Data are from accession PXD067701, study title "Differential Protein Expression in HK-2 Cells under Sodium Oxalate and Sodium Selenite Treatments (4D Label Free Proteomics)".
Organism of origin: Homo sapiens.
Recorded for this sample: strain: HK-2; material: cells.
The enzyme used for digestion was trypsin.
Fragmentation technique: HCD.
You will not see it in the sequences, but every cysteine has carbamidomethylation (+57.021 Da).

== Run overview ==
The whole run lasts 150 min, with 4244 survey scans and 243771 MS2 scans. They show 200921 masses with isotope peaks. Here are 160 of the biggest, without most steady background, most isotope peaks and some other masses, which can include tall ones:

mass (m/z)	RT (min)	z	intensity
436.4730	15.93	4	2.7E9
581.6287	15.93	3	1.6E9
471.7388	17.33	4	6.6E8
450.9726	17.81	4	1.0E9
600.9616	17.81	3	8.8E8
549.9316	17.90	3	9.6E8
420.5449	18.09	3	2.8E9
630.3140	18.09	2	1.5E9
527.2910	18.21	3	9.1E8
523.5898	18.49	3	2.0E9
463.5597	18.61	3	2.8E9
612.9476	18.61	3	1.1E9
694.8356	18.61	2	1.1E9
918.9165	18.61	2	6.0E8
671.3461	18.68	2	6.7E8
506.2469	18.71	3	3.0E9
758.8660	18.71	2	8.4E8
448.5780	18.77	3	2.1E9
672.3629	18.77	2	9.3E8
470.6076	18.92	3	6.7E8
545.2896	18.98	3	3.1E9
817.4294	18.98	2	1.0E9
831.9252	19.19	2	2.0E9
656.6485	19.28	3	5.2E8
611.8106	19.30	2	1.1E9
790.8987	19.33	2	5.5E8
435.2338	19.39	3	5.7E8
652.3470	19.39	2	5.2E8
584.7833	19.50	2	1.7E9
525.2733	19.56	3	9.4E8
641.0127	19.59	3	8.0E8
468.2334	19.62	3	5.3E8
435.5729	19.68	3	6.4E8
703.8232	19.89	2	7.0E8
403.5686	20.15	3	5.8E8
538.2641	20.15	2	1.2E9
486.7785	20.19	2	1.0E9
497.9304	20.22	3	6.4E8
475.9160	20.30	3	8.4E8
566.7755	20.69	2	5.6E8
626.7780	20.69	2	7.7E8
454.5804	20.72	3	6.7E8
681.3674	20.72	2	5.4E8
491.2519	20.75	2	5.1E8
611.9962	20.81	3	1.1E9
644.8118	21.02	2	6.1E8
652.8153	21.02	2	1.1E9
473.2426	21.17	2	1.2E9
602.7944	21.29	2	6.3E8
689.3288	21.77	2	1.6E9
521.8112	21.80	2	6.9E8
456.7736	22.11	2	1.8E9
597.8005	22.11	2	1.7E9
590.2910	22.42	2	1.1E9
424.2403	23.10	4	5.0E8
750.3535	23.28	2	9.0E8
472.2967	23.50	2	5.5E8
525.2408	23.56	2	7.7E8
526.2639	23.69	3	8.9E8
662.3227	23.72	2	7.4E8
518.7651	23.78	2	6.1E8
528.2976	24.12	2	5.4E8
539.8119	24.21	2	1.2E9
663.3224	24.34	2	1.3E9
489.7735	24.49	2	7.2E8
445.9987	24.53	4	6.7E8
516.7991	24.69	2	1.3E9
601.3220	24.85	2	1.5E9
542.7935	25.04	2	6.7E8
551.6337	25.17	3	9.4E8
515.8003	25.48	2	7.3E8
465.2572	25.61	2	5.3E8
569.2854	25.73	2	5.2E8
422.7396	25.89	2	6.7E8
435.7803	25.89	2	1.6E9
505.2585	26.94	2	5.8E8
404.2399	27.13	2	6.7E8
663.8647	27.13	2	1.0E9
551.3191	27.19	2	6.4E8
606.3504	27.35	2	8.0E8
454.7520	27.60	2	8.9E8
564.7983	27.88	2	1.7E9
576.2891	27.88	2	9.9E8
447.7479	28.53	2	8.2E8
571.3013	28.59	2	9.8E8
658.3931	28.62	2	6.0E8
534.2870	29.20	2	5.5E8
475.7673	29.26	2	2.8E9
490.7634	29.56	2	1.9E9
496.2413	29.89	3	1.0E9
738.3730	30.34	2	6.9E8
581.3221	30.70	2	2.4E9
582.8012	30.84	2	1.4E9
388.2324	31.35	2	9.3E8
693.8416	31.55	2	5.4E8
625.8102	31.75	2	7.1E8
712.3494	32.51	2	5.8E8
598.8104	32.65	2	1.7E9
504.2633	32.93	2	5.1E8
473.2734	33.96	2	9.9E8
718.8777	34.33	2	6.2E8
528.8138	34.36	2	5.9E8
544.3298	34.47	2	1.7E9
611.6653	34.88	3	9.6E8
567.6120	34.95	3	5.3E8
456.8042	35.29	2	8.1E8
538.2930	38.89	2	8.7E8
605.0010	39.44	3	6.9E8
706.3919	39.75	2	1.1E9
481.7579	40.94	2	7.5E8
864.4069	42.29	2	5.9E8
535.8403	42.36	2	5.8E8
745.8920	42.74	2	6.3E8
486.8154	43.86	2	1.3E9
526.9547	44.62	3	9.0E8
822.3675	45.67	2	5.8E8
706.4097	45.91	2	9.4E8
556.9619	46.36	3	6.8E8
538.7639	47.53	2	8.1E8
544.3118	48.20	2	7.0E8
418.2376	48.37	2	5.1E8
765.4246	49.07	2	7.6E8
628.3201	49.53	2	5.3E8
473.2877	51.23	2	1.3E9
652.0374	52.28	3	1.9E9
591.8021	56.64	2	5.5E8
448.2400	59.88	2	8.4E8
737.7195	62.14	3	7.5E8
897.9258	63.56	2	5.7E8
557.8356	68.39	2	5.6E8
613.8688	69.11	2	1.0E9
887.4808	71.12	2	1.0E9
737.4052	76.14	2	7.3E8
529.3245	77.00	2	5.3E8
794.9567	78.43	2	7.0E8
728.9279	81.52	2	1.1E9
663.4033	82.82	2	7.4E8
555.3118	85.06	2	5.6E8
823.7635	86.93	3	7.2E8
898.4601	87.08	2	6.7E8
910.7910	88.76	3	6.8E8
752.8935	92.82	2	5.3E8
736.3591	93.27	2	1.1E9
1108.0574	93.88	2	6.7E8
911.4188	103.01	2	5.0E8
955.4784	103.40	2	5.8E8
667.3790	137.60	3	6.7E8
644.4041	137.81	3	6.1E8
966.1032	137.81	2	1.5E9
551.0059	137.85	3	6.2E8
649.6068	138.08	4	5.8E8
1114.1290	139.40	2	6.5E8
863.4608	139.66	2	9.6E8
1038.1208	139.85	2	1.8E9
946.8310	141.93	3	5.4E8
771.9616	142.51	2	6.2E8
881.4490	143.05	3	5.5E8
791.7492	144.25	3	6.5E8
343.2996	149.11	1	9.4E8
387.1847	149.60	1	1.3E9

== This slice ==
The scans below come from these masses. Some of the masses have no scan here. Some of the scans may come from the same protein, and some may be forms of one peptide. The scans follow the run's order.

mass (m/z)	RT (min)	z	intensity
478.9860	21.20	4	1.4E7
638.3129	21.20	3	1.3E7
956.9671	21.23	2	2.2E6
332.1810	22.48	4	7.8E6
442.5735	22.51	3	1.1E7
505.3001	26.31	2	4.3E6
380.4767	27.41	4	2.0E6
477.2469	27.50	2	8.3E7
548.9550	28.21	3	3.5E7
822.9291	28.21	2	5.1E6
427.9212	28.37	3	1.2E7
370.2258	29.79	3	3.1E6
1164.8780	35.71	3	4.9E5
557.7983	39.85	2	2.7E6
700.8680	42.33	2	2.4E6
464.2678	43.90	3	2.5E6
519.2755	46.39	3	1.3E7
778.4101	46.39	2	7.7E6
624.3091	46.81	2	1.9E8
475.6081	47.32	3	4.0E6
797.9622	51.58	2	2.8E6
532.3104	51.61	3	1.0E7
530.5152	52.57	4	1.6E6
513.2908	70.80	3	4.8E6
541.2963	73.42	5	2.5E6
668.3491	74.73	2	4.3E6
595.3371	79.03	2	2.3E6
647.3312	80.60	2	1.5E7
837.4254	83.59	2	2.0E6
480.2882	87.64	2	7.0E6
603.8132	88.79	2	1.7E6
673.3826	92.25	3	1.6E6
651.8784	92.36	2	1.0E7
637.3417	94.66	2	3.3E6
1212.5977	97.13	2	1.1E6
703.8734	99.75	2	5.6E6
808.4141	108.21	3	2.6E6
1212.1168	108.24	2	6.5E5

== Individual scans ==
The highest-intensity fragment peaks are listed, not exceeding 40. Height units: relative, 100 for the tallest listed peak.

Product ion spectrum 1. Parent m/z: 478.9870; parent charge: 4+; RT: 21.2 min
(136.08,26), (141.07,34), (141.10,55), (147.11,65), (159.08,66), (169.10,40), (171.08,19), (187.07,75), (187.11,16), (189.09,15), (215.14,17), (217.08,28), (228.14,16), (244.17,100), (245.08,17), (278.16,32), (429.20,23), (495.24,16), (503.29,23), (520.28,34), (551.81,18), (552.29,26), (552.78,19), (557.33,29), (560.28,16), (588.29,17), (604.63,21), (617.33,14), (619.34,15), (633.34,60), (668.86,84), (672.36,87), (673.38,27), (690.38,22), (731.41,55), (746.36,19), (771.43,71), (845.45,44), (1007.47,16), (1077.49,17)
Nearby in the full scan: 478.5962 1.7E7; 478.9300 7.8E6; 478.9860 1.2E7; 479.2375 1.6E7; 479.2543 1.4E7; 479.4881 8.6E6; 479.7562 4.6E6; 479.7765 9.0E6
Top candidate: TDEEGKDVPDHAVLEMK (90%)
From: Heterogeneous nuclear ribonucleoprotein U-like protein 1 (HNRNPUL1, Q9BUJ2)
Marked peaks: {"y1": 147.11, "a2": 189.09, "b2": 217.08, "y2": 278.16, "y4": 520.28, "y16^3": 604.63, "y5": 619.34, "int(PDHAVL)": 633.34, "y6-18": 672.36, "y6-17": 673.38, "y6": 690.38}

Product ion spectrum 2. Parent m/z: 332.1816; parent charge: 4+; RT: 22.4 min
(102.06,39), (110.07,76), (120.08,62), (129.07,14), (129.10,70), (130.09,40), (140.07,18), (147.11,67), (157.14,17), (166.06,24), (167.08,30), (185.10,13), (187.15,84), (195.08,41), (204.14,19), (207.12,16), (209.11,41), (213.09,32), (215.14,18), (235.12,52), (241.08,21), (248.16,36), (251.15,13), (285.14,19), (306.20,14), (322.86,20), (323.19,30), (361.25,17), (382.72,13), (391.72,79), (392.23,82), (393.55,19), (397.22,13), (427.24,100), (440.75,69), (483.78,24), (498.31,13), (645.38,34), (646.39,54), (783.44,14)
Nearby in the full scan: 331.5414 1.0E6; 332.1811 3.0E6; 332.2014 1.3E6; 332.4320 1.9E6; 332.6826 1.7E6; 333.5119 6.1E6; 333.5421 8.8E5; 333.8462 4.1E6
Top candidate: EETLAHFHLTK (99%)
From: Hexokinase-1 (HK1, P19367)
Marked peaks: {"a1": 102.06, "immonium H": 110.07, "immonium F": 120.08, "y1-18": 129.10, "y1-17": 130.09, "y1": 147.11, "int(TL-28)": 187.15, "int(AH)": 209.11, "int(TL)": 215.14, "b2-18": 241.08, "y2": 248.16, "int(HL)": 251.15, "int(HF)": 285.14, "y8^3": 322.86, "y5^2": 323.19, "y3": 361.25, "y6-18^2": 382.72, "y6^2": 391.72, "y7^2": 427.24, "y8^2": 483.78, "y4": 498.31, "y5": 645.38}

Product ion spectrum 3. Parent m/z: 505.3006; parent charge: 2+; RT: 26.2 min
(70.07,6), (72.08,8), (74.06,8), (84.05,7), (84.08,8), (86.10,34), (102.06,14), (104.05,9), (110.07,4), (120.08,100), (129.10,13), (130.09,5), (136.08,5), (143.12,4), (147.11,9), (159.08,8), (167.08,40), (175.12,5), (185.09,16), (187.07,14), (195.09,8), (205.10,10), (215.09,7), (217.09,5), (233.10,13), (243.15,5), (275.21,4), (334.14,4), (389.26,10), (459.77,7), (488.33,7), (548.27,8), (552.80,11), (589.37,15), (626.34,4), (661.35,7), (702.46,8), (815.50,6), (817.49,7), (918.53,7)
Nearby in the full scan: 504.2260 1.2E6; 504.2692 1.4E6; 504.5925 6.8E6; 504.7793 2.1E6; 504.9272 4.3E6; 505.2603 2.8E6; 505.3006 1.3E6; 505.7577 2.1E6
Top candidate: not identified

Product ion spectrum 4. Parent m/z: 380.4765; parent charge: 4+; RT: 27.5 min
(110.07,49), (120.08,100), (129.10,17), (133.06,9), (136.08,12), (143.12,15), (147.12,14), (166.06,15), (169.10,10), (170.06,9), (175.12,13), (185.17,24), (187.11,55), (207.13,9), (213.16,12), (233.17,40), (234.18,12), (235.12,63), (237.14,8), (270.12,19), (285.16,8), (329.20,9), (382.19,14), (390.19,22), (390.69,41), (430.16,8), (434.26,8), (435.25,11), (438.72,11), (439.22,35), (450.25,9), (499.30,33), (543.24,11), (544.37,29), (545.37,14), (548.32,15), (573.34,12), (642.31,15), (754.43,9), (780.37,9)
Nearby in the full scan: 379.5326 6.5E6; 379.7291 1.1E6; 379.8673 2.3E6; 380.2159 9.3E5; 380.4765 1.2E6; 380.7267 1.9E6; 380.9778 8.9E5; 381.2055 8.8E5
Top candidate: VGDPALVLNDIHKK (45%)
From: Dystroglycan 1 (DAG1, Q14118), if the peptide is right
Marked peaks: {"immonium H": 110.07, "a2": 129.10, "y1": 147.12, "y7^2": 434.26, "y6": 754.43}

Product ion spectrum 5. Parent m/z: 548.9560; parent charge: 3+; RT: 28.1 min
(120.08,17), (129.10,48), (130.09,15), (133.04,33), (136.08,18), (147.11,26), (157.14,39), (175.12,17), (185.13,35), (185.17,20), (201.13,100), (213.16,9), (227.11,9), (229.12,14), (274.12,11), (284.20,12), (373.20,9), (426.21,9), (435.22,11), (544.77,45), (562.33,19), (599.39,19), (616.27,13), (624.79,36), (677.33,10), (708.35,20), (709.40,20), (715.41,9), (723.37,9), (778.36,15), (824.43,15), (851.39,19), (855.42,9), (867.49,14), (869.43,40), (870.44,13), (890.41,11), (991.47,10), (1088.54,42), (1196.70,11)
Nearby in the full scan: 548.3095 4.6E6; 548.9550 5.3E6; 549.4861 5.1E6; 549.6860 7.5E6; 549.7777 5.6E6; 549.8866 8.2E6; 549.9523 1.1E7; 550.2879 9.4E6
Top candidate: AIVICPTDEDLKDR (99%)
From: Heterogeneous nuclear ribonucleoprotein U-like protein 1 (HNRNPUL1, Q9BUJ2)
Marked peaks: {"immonium C(cam)": 133.04, "a2": 157.14, "y1": 175.12, "b2": 185.13, "b3": 284.20, "y9^2": 544.77, "y10-17^2": 616.27, "y10^2": 624.79, "b8": 870.44, "y7": 890.41, "y8": 991.47, "y9": 1088.54}

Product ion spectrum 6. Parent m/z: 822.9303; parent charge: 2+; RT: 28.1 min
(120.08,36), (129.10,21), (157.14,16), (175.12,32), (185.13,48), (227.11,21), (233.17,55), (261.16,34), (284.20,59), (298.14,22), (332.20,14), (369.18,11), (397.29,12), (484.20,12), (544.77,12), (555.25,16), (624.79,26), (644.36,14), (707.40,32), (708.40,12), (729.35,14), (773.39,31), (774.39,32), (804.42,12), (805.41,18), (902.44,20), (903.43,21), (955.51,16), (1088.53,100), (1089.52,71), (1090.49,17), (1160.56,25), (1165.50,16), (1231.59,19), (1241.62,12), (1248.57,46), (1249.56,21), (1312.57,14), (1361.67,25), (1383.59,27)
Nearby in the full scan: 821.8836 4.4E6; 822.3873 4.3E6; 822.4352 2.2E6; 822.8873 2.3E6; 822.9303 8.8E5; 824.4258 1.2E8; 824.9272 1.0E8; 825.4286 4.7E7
The same neutral mass as scan 5, in a different charge state and at about the same time. Shared peaks include scan 5's b2, b3, y1, y9, y9^2 and y10^2.
Top candidate: AIVICPTDEDLKDR (90%)
From: Heterogeneous nuclear ribonucleoprotein U-like protein 1 (HNRNPUL1, Q9BUJ2)
Marked peaks: {"a2": 157.14, "y1": 175.12, "b2": 185.13, "b3": 284.20, "b4": 397.29, "y9^2": 544.77, "y10^2": 624.79, "y9": 1088.53, "y10": 1248.57, "y11": 1361.67}

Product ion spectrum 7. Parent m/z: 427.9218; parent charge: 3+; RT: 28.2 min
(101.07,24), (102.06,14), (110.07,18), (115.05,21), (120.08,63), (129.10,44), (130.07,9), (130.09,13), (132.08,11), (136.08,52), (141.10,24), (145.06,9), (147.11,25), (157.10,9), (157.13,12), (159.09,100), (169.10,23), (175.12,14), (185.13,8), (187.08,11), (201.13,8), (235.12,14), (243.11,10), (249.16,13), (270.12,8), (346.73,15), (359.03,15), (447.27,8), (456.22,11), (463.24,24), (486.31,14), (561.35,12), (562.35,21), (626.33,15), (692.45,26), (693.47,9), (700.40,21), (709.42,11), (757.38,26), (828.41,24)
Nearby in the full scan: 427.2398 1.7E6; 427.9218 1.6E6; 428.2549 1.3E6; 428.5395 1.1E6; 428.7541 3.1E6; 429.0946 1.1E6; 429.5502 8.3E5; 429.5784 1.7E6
Top candidate: GGQALYPHVLVK (70%)
From: Heterogeneous nuclear ribonucleoprotein U-like protein 1 (HNRNPUL1, Q9BUJ2), if the peptide is right
Marked peaks: {"immonium Q": 101.07, "immonium H": 110.07, "b2": 115.05, "y1-18": 129.10, "y1-17": 130.09, "immonium Y": 136.08, "y1": 147.11, "b3": 243.11, "y6^2": 346.73, "y6": 692.45}

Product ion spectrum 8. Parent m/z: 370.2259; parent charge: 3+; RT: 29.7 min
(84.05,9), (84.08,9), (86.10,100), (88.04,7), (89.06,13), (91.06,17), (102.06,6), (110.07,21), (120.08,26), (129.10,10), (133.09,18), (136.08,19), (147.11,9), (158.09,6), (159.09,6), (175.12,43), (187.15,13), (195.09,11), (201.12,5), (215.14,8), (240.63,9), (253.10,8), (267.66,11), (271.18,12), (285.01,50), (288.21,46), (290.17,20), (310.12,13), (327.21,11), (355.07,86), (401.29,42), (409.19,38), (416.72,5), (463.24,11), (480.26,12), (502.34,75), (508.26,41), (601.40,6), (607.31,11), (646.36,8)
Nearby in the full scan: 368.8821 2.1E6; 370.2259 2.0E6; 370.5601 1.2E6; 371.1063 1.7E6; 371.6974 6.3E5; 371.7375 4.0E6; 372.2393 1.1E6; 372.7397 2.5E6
Top candidate: VGHDVVTLLR (99%)
From: Hexokinase-1 (HK1, P19367)
Marked peaks: {"immonium L/I": 86.10, "immonium D": 88.04, "immonium H": 110.07, "a2": 129.10, "y1-17": 158.09, "y1": 175.12, "int(TL-28)": 187.15, "int(GH)": 195.09, "int(TL)": 215.14, "int(HD)": 253.10, "y2-17": 271.18, "y2": 288.21, "int(GHD)": 310.12, "y3": 401.29, "b4": 409.19, "a5": 480.26, "y4": 502.34, "b5": 508.26, "y5": 601.40}

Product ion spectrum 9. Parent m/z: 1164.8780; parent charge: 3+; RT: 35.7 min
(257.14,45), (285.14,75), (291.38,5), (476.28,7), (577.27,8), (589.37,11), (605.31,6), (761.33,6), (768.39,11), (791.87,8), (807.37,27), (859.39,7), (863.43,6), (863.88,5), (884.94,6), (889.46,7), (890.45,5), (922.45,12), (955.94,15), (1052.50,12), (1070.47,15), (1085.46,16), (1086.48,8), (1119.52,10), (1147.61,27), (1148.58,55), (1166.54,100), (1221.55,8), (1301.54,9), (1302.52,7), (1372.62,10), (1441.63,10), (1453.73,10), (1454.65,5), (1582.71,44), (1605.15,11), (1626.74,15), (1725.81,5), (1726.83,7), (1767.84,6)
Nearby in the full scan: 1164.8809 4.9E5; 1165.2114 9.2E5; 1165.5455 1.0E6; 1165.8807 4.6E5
Top candidate: HFPEAGIHYPDSTTGDGKPLATDYN[Deamidated]GNCSLEK (60%)
From: NADH dehydrogenase [ubiquinone] 1 alpha subcomplex subunit 10, mitochondrial (NDUFA10, O95299), if the peptide is right
Marked peaks: {"a2": 257.14, "b2": 285.14, "int(PEAGIH)": 605.31, "y14^2": 791.87, "y7": 807.37, "b18^2": 955.94, "b9": 1052.50, "y9": 1085.46, "y11": 1301.54, "y14": 1582.71, "y16": 1767.84}

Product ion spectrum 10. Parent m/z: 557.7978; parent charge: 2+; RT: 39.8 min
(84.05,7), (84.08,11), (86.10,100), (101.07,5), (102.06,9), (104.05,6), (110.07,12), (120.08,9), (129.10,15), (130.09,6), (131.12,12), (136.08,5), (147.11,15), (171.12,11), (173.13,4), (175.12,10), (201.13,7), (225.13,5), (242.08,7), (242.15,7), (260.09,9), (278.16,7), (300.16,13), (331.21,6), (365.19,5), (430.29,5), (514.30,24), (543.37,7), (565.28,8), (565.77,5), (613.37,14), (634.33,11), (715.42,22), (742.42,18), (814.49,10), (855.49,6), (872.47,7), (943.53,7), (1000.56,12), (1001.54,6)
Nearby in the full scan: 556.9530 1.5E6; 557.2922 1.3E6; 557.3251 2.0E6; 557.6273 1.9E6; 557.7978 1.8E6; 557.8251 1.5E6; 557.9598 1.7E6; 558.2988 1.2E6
Top candidate: DGSLEVPLER (99%)
From: Integrator complex subunit 13 (INTS13, Q9NVM9)
Marked peaks: {"immonium E-18": 84.05, "immonium L/I": 86.10, "immonium E": 102.06, "y1": 175.12, "b3": 260.09, "y4": 514.30, "y5": 613.37, "y6": 742.42}

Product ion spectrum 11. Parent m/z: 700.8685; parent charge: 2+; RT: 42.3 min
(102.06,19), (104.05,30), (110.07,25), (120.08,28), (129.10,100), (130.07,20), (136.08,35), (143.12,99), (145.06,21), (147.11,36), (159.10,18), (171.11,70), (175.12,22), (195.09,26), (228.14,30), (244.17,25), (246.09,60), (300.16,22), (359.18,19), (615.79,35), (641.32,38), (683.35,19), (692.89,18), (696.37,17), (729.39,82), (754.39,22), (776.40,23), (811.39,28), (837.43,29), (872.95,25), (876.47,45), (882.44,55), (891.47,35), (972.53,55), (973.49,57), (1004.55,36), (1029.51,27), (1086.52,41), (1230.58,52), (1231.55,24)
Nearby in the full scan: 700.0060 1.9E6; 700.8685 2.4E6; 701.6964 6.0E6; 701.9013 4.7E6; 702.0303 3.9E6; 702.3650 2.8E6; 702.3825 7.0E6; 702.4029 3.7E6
Top candidate: LGEEPVAGVWSEK (99%)
From: Glutamate-rich WD repeat-containing protein 1 (GRWD1, Q9BQ67)
Marked peaks: {"immonium E": 102.06, "y1-18": 129.10, "a2": 143.12, "y1": 147.11, "immonium W": 159.10, "b2": 171.11, "int(VAG)": 228.14, "b3": 300.16, "b7": 696.37, "y7": 776.40, "y9": 972.53}

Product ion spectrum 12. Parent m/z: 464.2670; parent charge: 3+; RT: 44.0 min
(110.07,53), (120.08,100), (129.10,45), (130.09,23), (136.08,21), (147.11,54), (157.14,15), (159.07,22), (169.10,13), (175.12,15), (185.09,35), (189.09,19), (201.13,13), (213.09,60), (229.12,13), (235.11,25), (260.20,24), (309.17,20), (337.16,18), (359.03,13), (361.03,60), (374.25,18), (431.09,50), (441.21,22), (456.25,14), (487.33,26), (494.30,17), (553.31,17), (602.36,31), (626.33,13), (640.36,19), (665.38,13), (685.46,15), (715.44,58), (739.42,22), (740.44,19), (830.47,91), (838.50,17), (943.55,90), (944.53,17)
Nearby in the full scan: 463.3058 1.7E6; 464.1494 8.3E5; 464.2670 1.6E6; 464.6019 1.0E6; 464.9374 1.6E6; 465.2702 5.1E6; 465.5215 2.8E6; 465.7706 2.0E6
Top candidate: VGDPALVLNDIHK (70%)
From: Dystroglycan 1 (DAG1, Q14118), if the peptide is right
Marked peaks: {"immonium H": 110.07, "a2": 129.10, "y1-17": 130.09, "y1": 147.11, "b6": 553.31, "y5": 626.33, "y6": 739.42}

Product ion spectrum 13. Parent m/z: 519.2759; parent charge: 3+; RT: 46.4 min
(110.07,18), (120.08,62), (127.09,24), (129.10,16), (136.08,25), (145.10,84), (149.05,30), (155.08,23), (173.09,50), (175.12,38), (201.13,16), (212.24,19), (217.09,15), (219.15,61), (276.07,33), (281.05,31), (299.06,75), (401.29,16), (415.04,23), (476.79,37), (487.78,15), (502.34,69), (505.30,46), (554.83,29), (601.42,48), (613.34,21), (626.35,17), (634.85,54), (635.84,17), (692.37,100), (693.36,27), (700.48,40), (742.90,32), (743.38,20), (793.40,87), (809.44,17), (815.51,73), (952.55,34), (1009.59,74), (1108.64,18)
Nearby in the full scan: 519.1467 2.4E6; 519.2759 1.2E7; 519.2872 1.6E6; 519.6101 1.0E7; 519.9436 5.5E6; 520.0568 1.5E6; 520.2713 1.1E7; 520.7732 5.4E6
Relative to scan 8, the neutral mass is about 447.15 Da heavier. Recurring here: that scan's y1, y3, y4 and y5.
Top candidate: ATDCVGHDVVTLLR (99%)
From: Hexokinase-1 (HK1, P19367)
Marked peaks: {"immonium H": 110.07, "a2": 145.10, "b2-18": 155.08, "b2": 173.09, "y1": 175.12, "int(VT)": 201.13, "int(TD)": 217.09, "int(DC)": 276.07, "y3": 401.29, "y8^2": 476.79, "y4": 502.34, "y9^2": 505.30, "y10^2": 554.83, "y5": 601.42, "y11^2": 634.85, "y12^2": 692.37, "y6": 700.48, "y13^2": 742.90, "y7": 815.51, "y9": 1009.59}

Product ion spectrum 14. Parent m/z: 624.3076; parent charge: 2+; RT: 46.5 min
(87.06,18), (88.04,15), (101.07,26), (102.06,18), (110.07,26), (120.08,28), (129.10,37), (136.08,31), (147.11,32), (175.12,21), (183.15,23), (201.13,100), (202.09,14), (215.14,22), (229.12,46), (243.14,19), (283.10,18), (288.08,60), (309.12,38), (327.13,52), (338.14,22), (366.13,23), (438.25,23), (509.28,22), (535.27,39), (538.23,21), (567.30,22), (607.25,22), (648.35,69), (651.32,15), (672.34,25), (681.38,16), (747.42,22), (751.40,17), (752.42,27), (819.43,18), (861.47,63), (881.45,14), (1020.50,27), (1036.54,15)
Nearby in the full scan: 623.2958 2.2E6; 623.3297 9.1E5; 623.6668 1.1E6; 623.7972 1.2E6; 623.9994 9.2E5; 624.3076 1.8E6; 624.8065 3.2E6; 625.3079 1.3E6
Top candidate: DGDVNVISWSR (90%)
From: Glutamate-rich WD repeat-containing protein 1 (GRWD1, Q9BQ67)
Marked peaks: {"immonium N": 87.06, "a1": 88.04, "y1": 175.12, "b3": 288.08, "y4": 535.27, "y5": 648.35, "y6": 747.42, "y7": 861.47}

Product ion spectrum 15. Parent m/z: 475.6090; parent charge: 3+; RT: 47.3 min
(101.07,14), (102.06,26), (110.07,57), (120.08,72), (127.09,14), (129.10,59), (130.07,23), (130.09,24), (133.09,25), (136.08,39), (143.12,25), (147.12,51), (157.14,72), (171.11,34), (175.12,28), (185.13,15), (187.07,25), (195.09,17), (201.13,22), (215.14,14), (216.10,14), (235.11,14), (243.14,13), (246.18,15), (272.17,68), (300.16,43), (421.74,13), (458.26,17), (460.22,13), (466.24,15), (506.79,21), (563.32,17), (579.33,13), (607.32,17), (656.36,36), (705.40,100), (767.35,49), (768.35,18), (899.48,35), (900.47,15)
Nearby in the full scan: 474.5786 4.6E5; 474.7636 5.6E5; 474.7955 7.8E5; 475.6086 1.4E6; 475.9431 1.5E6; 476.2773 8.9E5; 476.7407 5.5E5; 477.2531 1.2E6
Top candidate: LGELLGHPSFQVK (99%)
From: Nucleolar complex protein 4 homolog (NOC4L, Q9BVI4)
Marked peaks: {"immonium Q": 101.07, "immonium E": 102.06, "immonium H": 110.07, "immonium F": 120.08, "y1-18": 129.10, "y1-17": 130.09, "a2": 143.12, "y1": 147.12, "b2": 171.11, "int(GE)": 187.07, "int(GH)": 195.09, "int(EL-28)": 215.14, "int(EL)": 243.14, "y2": 246.18, "b3": 300.16, "y7^2": 421.74, "int(PSFQ)": 460.22, "y9^2": 506.79, "y10^2": 563.32, "y12^2": 656.36, "y6": 705.40, "y8": 899.48}

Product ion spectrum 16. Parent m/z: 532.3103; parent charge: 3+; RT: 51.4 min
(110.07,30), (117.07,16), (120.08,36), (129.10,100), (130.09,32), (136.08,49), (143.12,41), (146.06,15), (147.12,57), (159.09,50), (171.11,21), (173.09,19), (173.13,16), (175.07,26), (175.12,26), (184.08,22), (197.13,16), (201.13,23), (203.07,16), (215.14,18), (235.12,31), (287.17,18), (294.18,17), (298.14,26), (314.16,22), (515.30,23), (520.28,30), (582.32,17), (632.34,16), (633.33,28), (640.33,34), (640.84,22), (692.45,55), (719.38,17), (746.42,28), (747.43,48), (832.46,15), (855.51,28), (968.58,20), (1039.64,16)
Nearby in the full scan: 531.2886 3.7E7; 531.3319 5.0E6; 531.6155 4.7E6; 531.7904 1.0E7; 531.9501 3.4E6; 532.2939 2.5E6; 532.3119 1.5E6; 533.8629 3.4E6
Top candidate: EALGGQALYPHVLVK (90%)
From: Heterogeneous nuclear ribonucleoprotein U-like protein 1 (HNRNPUL1, Q9BUJ2)
Marked peaks: {"immonium H": 110.07, "y1-18": 129.10, "y1-17": 130.09, "immonium Y": 136.08, "y1": 147.12, "a2": 173.09, "y6": 692.45, "y7": 855.51, "y8": 968.58, "y9": 1039.64}

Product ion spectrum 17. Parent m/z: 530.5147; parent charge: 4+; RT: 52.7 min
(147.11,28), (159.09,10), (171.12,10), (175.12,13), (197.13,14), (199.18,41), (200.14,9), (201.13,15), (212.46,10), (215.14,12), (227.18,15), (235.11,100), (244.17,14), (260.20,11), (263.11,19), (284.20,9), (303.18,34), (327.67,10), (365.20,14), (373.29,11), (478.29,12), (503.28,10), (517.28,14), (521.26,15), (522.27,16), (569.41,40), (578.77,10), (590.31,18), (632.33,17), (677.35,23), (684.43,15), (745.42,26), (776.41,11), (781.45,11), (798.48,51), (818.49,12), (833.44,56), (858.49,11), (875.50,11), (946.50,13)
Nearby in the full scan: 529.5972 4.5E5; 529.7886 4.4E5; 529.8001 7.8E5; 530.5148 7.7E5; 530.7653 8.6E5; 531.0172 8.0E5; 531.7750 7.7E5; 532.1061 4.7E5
Top candidate: NIHLWTPTDGGSWHVDQR (90%)
From: Glutamate-rich WD repeat-containing protein 1 (GRWD1, Q9BQ67)
Marked peaks: {"immonium W": 159.09, "y1": 175.12, "a2": 200.14, "y2": 303.18, "y5^2": 327.67, "b3": 365.20, "b4": 478.29, "y4": 517.28, "y10^2": 578.77, "b8-17": 946.50}

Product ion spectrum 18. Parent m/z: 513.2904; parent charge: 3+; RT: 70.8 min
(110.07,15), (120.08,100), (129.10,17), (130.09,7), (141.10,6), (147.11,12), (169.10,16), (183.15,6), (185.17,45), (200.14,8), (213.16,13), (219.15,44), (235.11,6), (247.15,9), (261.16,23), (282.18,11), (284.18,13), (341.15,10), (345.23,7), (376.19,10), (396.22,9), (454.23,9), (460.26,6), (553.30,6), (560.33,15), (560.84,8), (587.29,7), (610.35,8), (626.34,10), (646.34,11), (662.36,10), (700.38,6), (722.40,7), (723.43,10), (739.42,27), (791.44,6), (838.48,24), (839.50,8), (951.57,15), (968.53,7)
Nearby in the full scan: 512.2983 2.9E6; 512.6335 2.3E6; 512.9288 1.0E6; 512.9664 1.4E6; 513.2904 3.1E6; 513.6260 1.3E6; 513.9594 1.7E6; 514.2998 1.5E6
Top candidate: FVGDPALVLNDIHK (99%)
From: Dystroglycan 1 (DAG1, Q14118)
Marked peaks: {"immonium H": 110.07, "immonium F": 120.08, "y1-18": 129.10, "y1-17": 130.09, "int(PA-28)": 141.10, "y1": 147.11, "int(PA)": 169.10, "int(LV-28)": 185.17, "int(LV)": 213.16, "a2": 219.15, "b2": 247.15, "int(PAL)": 282.18, "y2": 284.18, "int(GDPA)": 341.15, "y10^2": 560.33, "b6": 587.29, "y5": 626.34, "b7": 700.38, "y6-17": 722.40, "y6": 739.42, "y7": 838.48, "y8": 951.57}

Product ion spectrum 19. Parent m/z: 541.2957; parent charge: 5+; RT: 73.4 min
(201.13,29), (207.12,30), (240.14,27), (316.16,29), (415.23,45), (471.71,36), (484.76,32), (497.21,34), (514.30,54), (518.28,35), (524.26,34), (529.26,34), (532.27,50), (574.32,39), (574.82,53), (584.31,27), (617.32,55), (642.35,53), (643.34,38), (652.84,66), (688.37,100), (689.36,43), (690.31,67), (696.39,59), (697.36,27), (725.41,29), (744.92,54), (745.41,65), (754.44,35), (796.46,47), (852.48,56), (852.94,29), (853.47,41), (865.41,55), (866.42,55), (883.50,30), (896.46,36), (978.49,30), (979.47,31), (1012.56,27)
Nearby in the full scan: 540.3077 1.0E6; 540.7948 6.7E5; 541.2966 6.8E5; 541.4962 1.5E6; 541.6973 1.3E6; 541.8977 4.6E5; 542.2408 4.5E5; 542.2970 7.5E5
Top candidate: VVSDLVGSLESQLAASAAHHHHLAPR (60%)
From: Transcription initiation factor TFIID subunit 4 (TAF4, O00268), if the peptide is right
Marked peaks: {"int(SDL)": 316.16, "b5": 514.30, "y11^2": 617.32, "y12^2": 652.84, "y13^2": 688.37, "y20^3": 697.36}

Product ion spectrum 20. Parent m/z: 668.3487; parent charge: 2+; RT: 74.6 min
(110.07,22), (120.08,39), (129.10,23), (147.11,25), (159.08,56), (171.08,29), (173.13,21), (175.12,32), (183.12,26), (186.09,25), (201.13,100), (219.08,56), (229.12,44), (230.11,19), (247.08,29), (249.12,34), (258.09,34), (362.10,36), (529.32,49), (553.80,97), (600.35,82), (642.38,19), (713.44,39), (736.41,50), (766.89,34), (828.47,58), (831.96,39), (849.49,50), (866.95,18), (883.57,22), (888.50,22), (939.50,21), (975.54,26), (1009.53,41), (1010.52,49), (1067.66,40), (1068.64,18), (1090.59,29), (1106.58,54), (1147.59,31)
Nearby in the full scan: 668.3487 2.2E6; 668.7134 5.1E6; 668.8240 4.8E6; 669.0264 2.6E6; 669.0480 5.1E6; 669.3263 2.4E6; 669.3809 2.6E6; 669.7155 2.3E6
Top candidate: TGAPCLSFDIVR (99%)
From: Glutamate-rich WD repeat-containing protein 1 (GRWD1, Q9BQ67)
Marked peaks: {"immonium F": 120.08, "b2": 159.08, "y1": 175.12, "y9^2": 553.80, "y6": 736.41, "y7": 849.49, "y8": 1009.53, "y9": 1106.58}

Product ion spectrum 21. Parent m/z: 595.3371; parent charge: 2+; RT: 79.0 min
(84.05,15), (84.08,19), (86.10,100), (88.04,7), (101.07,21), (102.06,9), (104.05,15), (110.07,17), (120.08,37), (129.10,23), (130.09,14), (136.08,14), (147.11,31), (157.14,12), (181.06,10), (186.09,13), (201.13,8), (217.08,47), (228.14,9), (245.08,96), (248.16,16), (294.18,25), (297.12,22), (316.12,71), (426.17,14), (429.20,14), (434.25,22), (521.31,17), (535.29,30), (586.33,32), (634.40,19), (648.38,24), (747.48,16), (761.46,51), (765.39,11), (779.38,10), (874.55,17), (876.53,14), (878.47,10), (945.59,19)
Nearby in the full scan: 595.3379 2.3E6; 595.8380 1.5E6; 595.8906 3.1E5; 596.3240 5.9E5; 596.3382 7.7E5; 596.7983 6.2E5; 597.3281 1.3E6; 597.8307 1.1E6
Top candidate: DEAILITWTK (99%)
From: Hexokinase-1 (HK1, P19367)
Marked peaks: {"immonium E-18": 84.05, "immonium K-17": 84.08, "immonium L/I": 86.10, "a1": 88.04, "immonium E": 102.06, "y1-18": 129.10, "y1-17": 130.09, "y1": 147.11, "a2": 217.08, "b2": 245.08, "y2": 248.16, "b3": 316.12, "b4": 429.20, "y3": 434.25, "y4": 535.29, "p-18^2": 586.33, "y5": 648.38, "y6": 761.46, "y7": 874.55, "y8": 945.59}

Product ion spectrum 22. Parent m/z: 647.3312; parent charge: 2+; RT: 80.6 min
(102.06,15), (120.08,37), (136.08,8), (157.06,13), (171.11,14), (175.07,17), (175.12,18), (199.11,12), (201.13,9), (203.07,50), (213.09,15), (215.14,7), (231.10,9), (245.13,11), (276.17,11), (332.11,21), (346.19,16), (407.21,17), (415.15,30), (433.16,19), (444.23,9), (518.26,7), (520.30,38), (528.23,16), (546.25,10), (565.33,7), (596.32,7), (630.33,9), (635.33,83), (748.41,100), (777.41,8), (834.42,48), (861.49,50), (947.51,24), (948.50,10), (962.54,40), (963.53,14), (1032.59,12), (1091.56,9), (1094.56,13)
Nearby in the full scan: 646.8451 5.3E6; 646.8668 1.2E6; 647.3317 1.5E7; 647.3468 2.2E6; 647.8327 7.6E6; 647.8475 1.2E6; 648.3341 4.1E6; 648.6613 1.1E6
Top candidate: SDETLIDIMTR (99%)
From: Hexokinase-1 (HK1, P19367)
Marked peaks: {"immonium E": 102.06, "a2": 175.07, "y1": 175.12, "b2": 203.07, "int(ET-18)": 213.09, "int(TL)": 215.14, "int(ET)": 231.10, "int(IM)": 245.13, "y2": 276.17, "b3": 332.11, "y3": 407.21, "b4-18": 415.15, "b4": 433.16, "y4": 520.30, "b5-18": 528.23, "b5": 546.25, "y5": 635.33, "y6": 748.41, "y7": 861.49, "y8": 962.54}

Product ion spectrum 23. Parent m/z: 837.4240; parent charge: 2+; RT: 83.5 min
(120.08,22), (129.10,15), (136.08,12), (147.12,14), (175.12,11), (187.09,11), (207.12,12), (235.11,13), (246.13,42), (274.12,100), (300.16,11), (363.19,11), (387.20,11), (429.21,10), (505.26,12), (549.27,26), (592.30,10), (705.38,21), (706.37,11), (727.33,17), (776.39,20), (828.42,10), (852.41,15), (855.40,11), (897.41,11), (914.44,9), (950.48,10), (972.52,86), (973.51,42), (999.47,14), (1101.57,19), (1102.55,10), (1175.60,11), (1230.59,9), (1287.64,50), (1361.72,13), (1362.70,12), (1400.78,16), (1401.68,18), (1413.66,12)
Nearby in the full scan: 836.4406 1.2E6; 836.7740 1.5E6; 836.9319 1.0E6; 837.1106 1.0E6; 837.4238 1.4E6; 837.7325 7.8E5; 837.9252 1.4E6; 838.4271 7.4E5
Compared with scan 11, this peptide measures about 273.11 Da heavier. Recurring here: that scan's y1, y7 and y9.
Top candidate: SWLGEEPVAGVWSEK (99%)
From: Glutamate-rich WD repeat-containing protein 1 (GRWD1, Q9BQ67)
Marked peaks: {"y1-18": 129.10, "y1": 147.12, "a2": 246.13, "b2": 274.12, "int(LGE)": 300.16, "y3": 363.19, "b3": 387.20, "int(LGEE)": 429.21, "y4": 549.27, "y6": 705.38, "y7": 776.39, "p-18^2": 828.42, "y9": 972.52, "y10": 1101.57, "y11": 1230.59, "y12": 1287.64}

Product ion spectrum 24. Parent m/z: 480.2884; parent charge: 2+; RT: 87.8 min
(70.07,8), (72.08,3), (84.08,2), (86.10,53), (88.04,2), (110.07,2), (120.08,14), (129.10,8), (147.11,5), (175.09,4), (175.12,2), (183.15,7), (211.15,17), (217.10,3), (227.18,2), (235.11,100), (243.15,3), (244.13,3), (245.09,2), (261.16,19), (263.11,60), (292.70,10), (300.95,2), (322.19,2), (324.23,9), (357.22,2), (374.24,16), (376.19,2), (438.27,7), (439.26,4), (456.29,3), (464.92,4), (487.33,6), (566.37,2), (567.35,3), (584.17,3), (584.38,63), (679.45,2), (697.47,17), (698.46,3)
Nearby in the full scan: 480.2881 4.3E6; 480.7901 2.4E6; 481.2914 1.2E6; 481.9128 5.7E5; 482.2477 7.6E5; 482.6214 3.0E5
Top candidate: DFLPLLNK (99%)
From: Protein XRP2 (RP2, O75695)
Marked peaks: {"immonium P": 70.07, "immonium K-17": 84.08, "immonium L/I": 86.10, "a1": 88.04, "immonium F": 120.08, "y1-18": 129.10, "y1": 147.11, "int(LP-28)": 183.15, "int(LP)": 211.15, "int(LL)": 227.18, "a2": 235.11, "y2-18": 243.15, "y2-17": 244.13, "b2-18": 245.09, "y2": 261.16, "b2": 263.11, "y5^2": 292.70, "int(LPL)": 324.23, "y3-17": 357.22, "y3": 374.24, "b3": 376.19, "int(PLLN)": 438.27, "y4": 487.33, "y5": 584.38, "y6": 697.47}

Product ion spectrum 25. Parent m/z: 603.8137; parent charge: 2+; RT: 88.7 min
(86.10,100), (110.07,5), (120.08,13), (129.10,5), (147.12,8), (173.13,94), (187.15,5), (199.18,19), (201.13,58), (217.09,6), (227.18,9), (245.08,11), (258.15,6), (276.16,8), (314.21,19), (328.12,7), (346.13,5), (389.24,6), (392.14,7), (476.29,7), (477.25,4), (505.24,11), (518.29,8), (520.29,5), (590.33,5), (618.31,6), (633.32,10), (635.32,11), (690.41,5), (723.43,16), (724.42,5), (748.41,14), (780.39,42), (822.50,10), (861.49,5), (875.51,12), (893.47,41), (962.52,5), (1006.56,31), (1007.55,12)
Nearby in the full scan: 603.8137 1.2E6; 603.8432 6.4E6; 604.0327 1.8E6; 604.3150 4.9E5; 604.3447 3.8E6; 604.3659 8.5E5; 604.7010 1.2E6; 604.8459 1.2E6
Compared with scan 22, the neutral mass is about 87.03 Da lighter. Recurring here: that scan's y4, y5, y6, y7 and y8. Moved by the same mass: that scan's b3 to 245.08 (b2 here), b4 to 346.13 (b3 here).
Top candidate: DETLIDIMTR (85%)
From: Hexokinase-1 (HK1, P19367)
Marked peaks: {"immonium L/I": 86.10, "a2": 217.09, "b2": 245.08, "y2-18": 258.15, "b3-18": 328.12, "b3": 346.13, "y4": 520.29, "y5": 635.32, "y6": 748.41, "y7": 861.49, "y8": 962.52}

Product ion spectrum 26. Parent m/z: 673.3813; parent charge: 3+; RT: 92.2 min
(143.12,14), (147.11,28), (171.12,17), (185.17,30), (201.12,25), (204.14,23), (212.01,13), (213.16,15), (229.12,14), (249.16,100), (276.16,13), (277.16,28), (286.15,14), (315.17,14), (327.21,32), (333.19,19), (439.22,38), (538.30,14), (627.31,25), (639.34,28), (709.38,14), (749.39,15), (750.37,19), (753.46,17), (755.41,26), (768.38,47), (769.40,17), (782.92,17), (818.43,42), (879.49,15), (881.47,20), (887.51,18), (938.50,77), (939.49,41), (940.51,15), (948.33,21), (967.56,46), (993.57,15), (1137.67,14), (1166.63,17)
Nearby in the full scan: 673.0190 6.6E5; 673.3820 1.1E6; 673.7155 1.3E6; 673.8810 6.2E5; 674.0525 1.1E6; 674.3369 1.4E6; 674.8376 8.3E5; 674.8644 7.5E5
Top candidate: VLKPLDSVDLGLETVYEK (99%)
From: Mitochondrial ubiquitin ligase activator of NFKB 1 (MUL1, Q969V5)
Marked peaks: {"y1": 147.11, "a2": 185.17, "b2": 213.16, "y2": 276.16, "int(DLG)": 286.15, "y3": 439.22, "y4": 538.30, "int(PLDSVD)": 627.31, "y5": 639.34, "y6-18": 750.37, "b7": 753.46, "y6": 768.38, "y7": 881.47, "y8": 938.50, "b9": 967.56, "b11": 1137.67, "y10": 1166.63}

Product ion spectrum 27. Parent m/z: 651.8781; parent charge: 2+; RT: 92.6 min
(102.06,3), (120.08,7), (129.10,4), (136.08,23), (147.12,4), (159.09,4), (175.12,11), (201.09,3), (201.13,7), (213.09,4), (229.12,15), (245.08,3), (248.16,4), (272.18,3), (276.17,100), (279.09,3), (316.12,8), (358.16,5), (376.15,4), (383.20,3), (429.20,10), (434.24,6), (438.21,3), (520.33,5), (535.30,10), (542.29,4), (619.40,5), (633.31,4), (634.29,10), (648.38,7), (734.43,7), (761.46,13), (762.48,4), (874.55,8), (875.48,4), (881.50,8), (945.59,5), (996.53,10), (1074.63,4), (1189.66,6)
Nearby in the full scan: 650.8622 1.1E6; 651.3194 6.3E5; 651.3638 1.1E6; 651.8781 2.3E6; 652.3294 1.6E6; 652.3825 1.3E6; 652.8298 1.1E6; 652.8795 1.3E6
Relative to scan 21, this peptide measures about 113.08 Da heavier. Recurring here: that scan's y1, y2, y3, y4, y5, y6, y7 and y8. Shifted by that mass: that scan's b3 to 429.20 (b4 here), b4 to 542.29 (b5 here).
Top candidate: IDEAILITWTK (99%)
From: Hexokinase-1 (HK1, P19367)
Marked peaks: {"immonium E": 102.06, "y1-18": 129.10, "y1": 147.12, "immonium W": 159.09, "a2": 201.13, "b2": 229.12, "y2": 248.16, "int(DEA)": 316.12, "b4": 429.20, "y3": 434.24, "y4": 535.30, "b5": 542.29, "y5": 648.38, "y6": 761.46, "y7": 874.55, "y8": 945.59, "y9": 1074.63, "y10": 1189.66}

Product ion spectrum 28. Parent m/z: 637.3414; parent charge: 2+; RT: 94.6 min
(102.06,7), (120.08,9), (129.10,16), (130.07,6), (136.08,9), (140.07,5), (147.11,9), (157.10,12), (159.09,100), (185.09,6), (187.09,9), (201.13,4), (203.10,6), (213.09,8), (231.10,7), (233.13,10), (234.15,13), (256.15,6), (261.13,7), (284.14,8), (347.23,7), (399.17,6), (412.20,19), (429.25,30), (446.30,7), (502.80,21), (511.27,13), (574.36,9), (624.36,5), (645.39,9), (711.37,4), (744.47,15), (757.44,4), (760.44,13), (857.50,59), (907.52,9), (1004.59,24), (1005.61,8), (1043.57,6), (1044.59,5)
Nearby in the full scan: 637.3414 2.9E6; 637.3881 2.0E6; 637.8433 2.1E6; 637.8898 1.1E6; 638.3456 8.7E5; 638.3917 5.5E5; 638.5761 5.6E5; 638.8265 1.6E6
Top candidate: ETWPWQVLSK (99%)
From: Heme-binding protein 1 (HEBP1, Q9NRV9)
Marked peaks: {"a1": 102.06, "y1-18": 129.10, "y1": 147.11, "immonium W": 159.09, "int(LS)": 201.13, "a2": 203.10, "b2-18": 213.09, "b2": 231.10, "y2": 234.15, "int(WP-28)": 256.15, "int(WP)": 284.14, "y3": 347.23, "b3-18": 399.17, "int(PWQ)": 412.20, "y7^2": 429.25, "y4": 446.30, "int(PWQV)": 511.27, "y5": 574.36, "int(PWQVL)": 624.36, "y6": 760.44, "y7": 857.50, "y8": 1043.57}

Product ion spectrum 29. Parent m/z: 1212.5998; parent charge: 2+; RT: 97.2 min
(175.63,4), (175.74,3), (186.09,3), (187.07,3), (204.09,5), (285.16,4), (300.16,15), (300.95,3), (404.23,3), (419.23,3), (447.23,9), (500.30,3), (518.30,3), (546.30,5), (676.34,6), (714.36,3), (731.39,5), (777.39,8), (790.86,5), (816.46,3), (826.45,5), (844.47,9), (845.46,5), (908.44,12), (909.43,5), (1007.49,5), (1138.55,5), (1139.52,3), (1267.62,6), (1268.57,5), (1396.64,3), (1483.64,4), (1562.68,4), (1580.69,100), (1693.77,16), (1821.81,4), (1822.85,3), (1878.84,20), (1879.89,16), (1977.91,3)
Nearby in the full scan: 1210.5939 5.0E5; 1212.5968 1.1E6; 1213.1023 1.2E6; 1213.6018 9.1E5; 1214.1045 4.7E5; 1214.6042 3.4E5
Top candidate: GELFVGQLPSEEMVMTGSQGATR (99%)
From: Nucleolar complex protein 4 homolog (NOC4L, Q9BVI4)
Marked peaks: {"int(GQ)": 186.09, "b2": 187.07, "b3": 300.16, "y4": 404.23, "a4": 419.23, "b4": 447.23, "a5": 518.30, "b5": 546.30, "y7": 676.34, "b7-17": 714.36, "b7": 731.39, "y8": 777.39, "y15^2": 790.86, "a8": 816.46, "b8-18": 826.45, "b8": 844.47, "y9": 908.44, "y10": 1007.49, "y11": 1138.55, "y13": 1396.64, "y14": 1483.64, "y15-18": 1562.68, "y15": 1580.69, "y16": 1693.77, "y18": 1878.84, "y19": 1977.91}

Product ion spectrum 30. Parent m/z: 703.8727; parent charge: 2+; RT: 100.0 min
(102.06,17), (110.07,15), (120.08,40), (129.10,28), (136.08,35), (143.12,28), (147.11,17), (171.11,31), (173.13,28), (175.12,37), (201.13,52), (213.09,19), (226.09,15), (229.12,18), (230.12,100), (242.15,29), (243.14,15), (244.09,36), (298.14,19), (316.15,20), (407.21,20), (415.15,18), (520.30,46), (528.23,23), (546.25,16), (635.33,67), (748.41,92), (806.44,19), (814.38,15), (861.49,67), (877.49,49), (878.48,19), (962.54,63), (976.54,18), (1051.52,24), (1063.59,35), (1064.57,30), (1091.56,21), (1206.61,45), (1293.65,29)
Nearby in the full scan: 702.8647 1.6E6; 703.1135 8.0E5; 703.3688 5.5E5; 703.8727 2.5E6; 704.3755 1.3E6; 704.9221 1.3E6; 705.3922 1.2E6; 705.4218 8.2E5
Against scan 22, the neutral mass is about 113.08 Da heavier. The peaks in common include scan 22's y1, y3, y4, y5, y6, y7 and y8. Moved by the same mass: that scan's b2 to 316.15 (b3 here), b4 to 546.25 (b5 here).
Top candidate: LSDETLIDIMTR (99%)
From: Hexokinase-1 (HK1, P19367)
Marked peaks: {"immonium E": 102.06, "a2": 173.13, "y1": 175.12, "b2": 201.13, "int(ID)": 229.12, "b3-18": 298.14, "b3": 316.15, "y3": 407.21, "y4": 520.30, "b5-18": 528.23, "b5": 546.25, "y5": 635.33, "y6": 748.41, "y7": 861.49, "y8": 962.54, "y10": 1206.61, "y11": 1293.65}

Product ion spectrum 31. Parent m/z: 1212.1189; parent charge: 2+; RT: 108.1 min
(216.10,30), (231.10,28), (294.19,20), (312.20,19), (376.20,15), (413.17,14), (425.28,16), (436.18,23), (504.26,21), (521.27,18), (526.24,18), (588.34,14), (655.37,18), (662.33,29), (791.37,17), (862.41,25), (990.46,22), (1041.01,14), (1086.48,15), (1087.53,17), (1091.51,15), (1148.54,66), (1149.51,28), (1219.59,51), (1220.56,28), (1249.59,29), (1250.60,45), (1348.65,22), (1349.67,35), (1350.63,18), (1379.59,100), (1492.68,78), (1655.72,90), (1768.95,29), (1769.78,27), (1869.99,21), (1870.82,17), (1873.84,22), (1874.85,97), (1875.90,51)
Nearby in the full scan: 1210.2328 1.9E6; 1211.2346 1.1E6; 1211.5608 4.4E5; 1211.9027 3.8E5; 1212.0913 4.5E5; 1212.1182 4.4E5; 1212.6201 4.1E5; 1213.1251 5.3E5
Top candidate: TELPLTLYLCAGTQAESAQSNR (99%)
From: Glutamate-rich WD repeat-containing protein 1 (GRWD1, Q9BQ67)
Marked peaks: {"int(QS)": 216.10, "b2": 231.10, "y3": 376.20, "int(LPLT)": 425.28, "y4": 504.26, "b6": 655.37, "y6": 662.33, "y7": 791.37, "y8": 862.41, "y9": 990.46, "y10": 1091.51, "y11": 1148.54, "y12": 1219.59, "y13": 1379.59, "y14": 1492.68, "y15": 1655.72}

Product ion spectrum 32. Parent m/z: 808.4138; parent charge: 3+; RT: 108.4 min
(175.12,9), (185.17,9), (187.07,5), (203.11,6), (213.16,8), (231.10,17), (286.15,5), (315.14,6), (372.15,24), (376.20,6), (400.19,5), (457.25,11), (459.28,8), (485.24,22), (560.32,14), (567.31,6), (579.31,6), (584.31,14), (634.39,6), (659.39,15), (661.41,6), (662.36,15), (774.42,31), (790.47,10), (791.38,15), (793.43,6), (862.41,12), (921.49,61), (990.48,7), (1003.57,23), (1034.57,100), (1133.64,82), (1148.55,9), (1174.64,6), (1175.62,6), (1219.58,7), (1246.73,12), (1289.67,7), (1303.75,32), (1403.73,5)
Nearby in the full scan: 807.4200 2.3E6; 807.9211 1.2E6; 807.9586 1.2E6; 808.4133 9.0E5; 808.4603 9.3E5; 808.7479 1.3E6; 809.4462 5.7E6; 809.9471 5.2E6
Same neutral mass as scan 31, in a different charge state and at about the same time. Recurring here: scan 31's b2, y3, y7, y8, y9, y11 and y12.
Top candidate: TELPLTLYLCAGTQAESAQSNR (90%)
From: Glutamate-rich WD repeat-containing protein 1 (GRWD1, Q9BQ67)
Marked peaks: {"y1": 175.12, "a2": 203.11, "b2": 231.10, "y3": 376.20, "y7": 791.38, "y8": 862.41, "y9": 990.48, "y11": 1148.55, "y12": 1219.58}

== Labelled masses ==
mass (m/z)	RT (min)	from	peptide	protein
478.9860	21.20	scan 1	TDEEGKDVPDHAVLEMK	HNRNPUL1
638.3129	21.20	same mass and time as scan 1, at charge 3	TDEEGKDVPDHAVLEMK	HNRNPUL1
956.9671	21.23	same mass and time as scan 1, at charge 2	TDEEGKDVPDHAVLEMK	HNRNPUL1
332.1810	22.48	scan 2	EETLAHFHLTK	HK1
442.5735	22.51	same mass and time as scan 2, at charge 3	EETLAHFHLTK	HK1
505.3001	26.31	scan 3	unlabelled	-
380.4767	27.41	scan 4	VGDPALVLNDIHKK (only a guess)	DAG1, if the peptide is right
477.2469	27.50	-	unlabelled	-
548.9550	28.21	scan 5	AIVICPTDEDLKDR	HNRNPUL1
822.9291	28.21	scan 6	AIVICPTDEDLKDR	HNRNPUL1
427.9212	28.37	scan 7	GGQALYPHVLVK (uncertain)	HNRNPUL1, if the peptide is right
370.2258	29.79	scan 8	VGHDVVTLLR	HK1
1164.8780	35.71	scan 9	HFPEAGIHYPDSTTGDGKPLATDYN[Deamidated]GNCSLEK (uncertain)	NDUFA10, if the peptide is right
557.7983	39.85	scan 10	DGSLEVPLER	INTS13
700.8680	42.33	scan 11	LGEEPVAGVWSEK	GRWD1
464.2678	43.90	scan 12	VGDPALVLNDIHK (uncertain)	DAG1, if the peptide is right
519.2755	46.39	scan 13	ATDCVGHDVVTLLR	HK1
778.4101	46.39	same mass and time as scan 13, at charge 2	ATDCVGHDVVTLLR	HK1
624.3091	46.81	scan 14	DGDVNVISWSR	GRWD1
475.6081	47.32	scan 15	LGELLGHPSFQVK	NOC4L
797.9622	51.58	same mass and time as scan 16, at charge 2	EALGGQALYPHVLVK	HNRNPUL1
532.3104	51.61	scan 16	EALGGQALYPHVLVK	HNRNPUL1
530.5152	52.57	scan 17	NIHLWTPTDGGSWHVDQR	GRWD1
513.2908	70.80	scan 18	FVGDPALVLNDIHK	DAG1
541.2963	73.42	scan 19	VVSDLVGSLESQLAASAAHHHHLAPR (uncertain)	TAF4, if the peptide is right
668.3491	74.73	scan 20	TGAPCLSFDIVR	GRWD1
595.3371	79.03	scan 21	DEAILITWTK	HK1
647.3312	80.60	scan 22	SDETLIDIMTR	HK1
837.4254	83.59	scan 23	SWLGEEPVAGVWSEK	GRWD1
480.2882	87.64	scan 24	DFLPLLNK	RP2
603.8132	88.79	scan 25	DETLIDIMTR	HK1
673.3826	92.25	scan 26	VLKPLDSVDLGLETVYEK	MUL1
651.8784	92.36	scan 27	IDEAILITWTK	HK1
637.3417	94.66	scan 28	ETWPWQVLSK	HEBP1
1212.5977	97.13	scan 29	GELFVGQLPSEEMVMTGSQGATR	NOC4L
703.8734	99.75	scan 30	LSDETLIDIMTR	HK1
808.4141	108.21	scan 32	TELPLTLYLCAGTQAESAQSNR	GRWD1
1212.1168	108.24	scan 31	TELPLTLYLCAGTQAESAQSNR	GRWD1

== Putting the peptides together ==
- Scans 1, 5, 6 and 16: 3 peptides of Heterogeneous nuclear ribonucleoprotein U-like protein 1 (HNRNPUL1, Q9BUJ2). These scans cover residues 361-375, 528-541 and 546-562 of its 856 residues. Scan 7 may belong here too.
- Scans 2, 8, 13, 21, 22, 25, 27 and 30: 8 peptides of Hexokinase-1 (HK1, P19367). These scans cover residues 31-42, 163-173, 471-481 and 625-638 of its 917 residues.
- Scans 11, 14, 17, 20, 23, 31 and 32: 6 peptides of Glutamate-rich WD repeat-containing protein 1 (GRWD1, Q9BQ67). These scans cover residues 62-73, 81-102, 158-172, 238-255 and 308-318 of its 446 residues.
- Scans 15 and 29: 2 peptides of Nucleolar complex protein 4 homolog (NOC4L, Q9BVI4). These scans cover residues 64-86 and 103-115 of its 516 residues.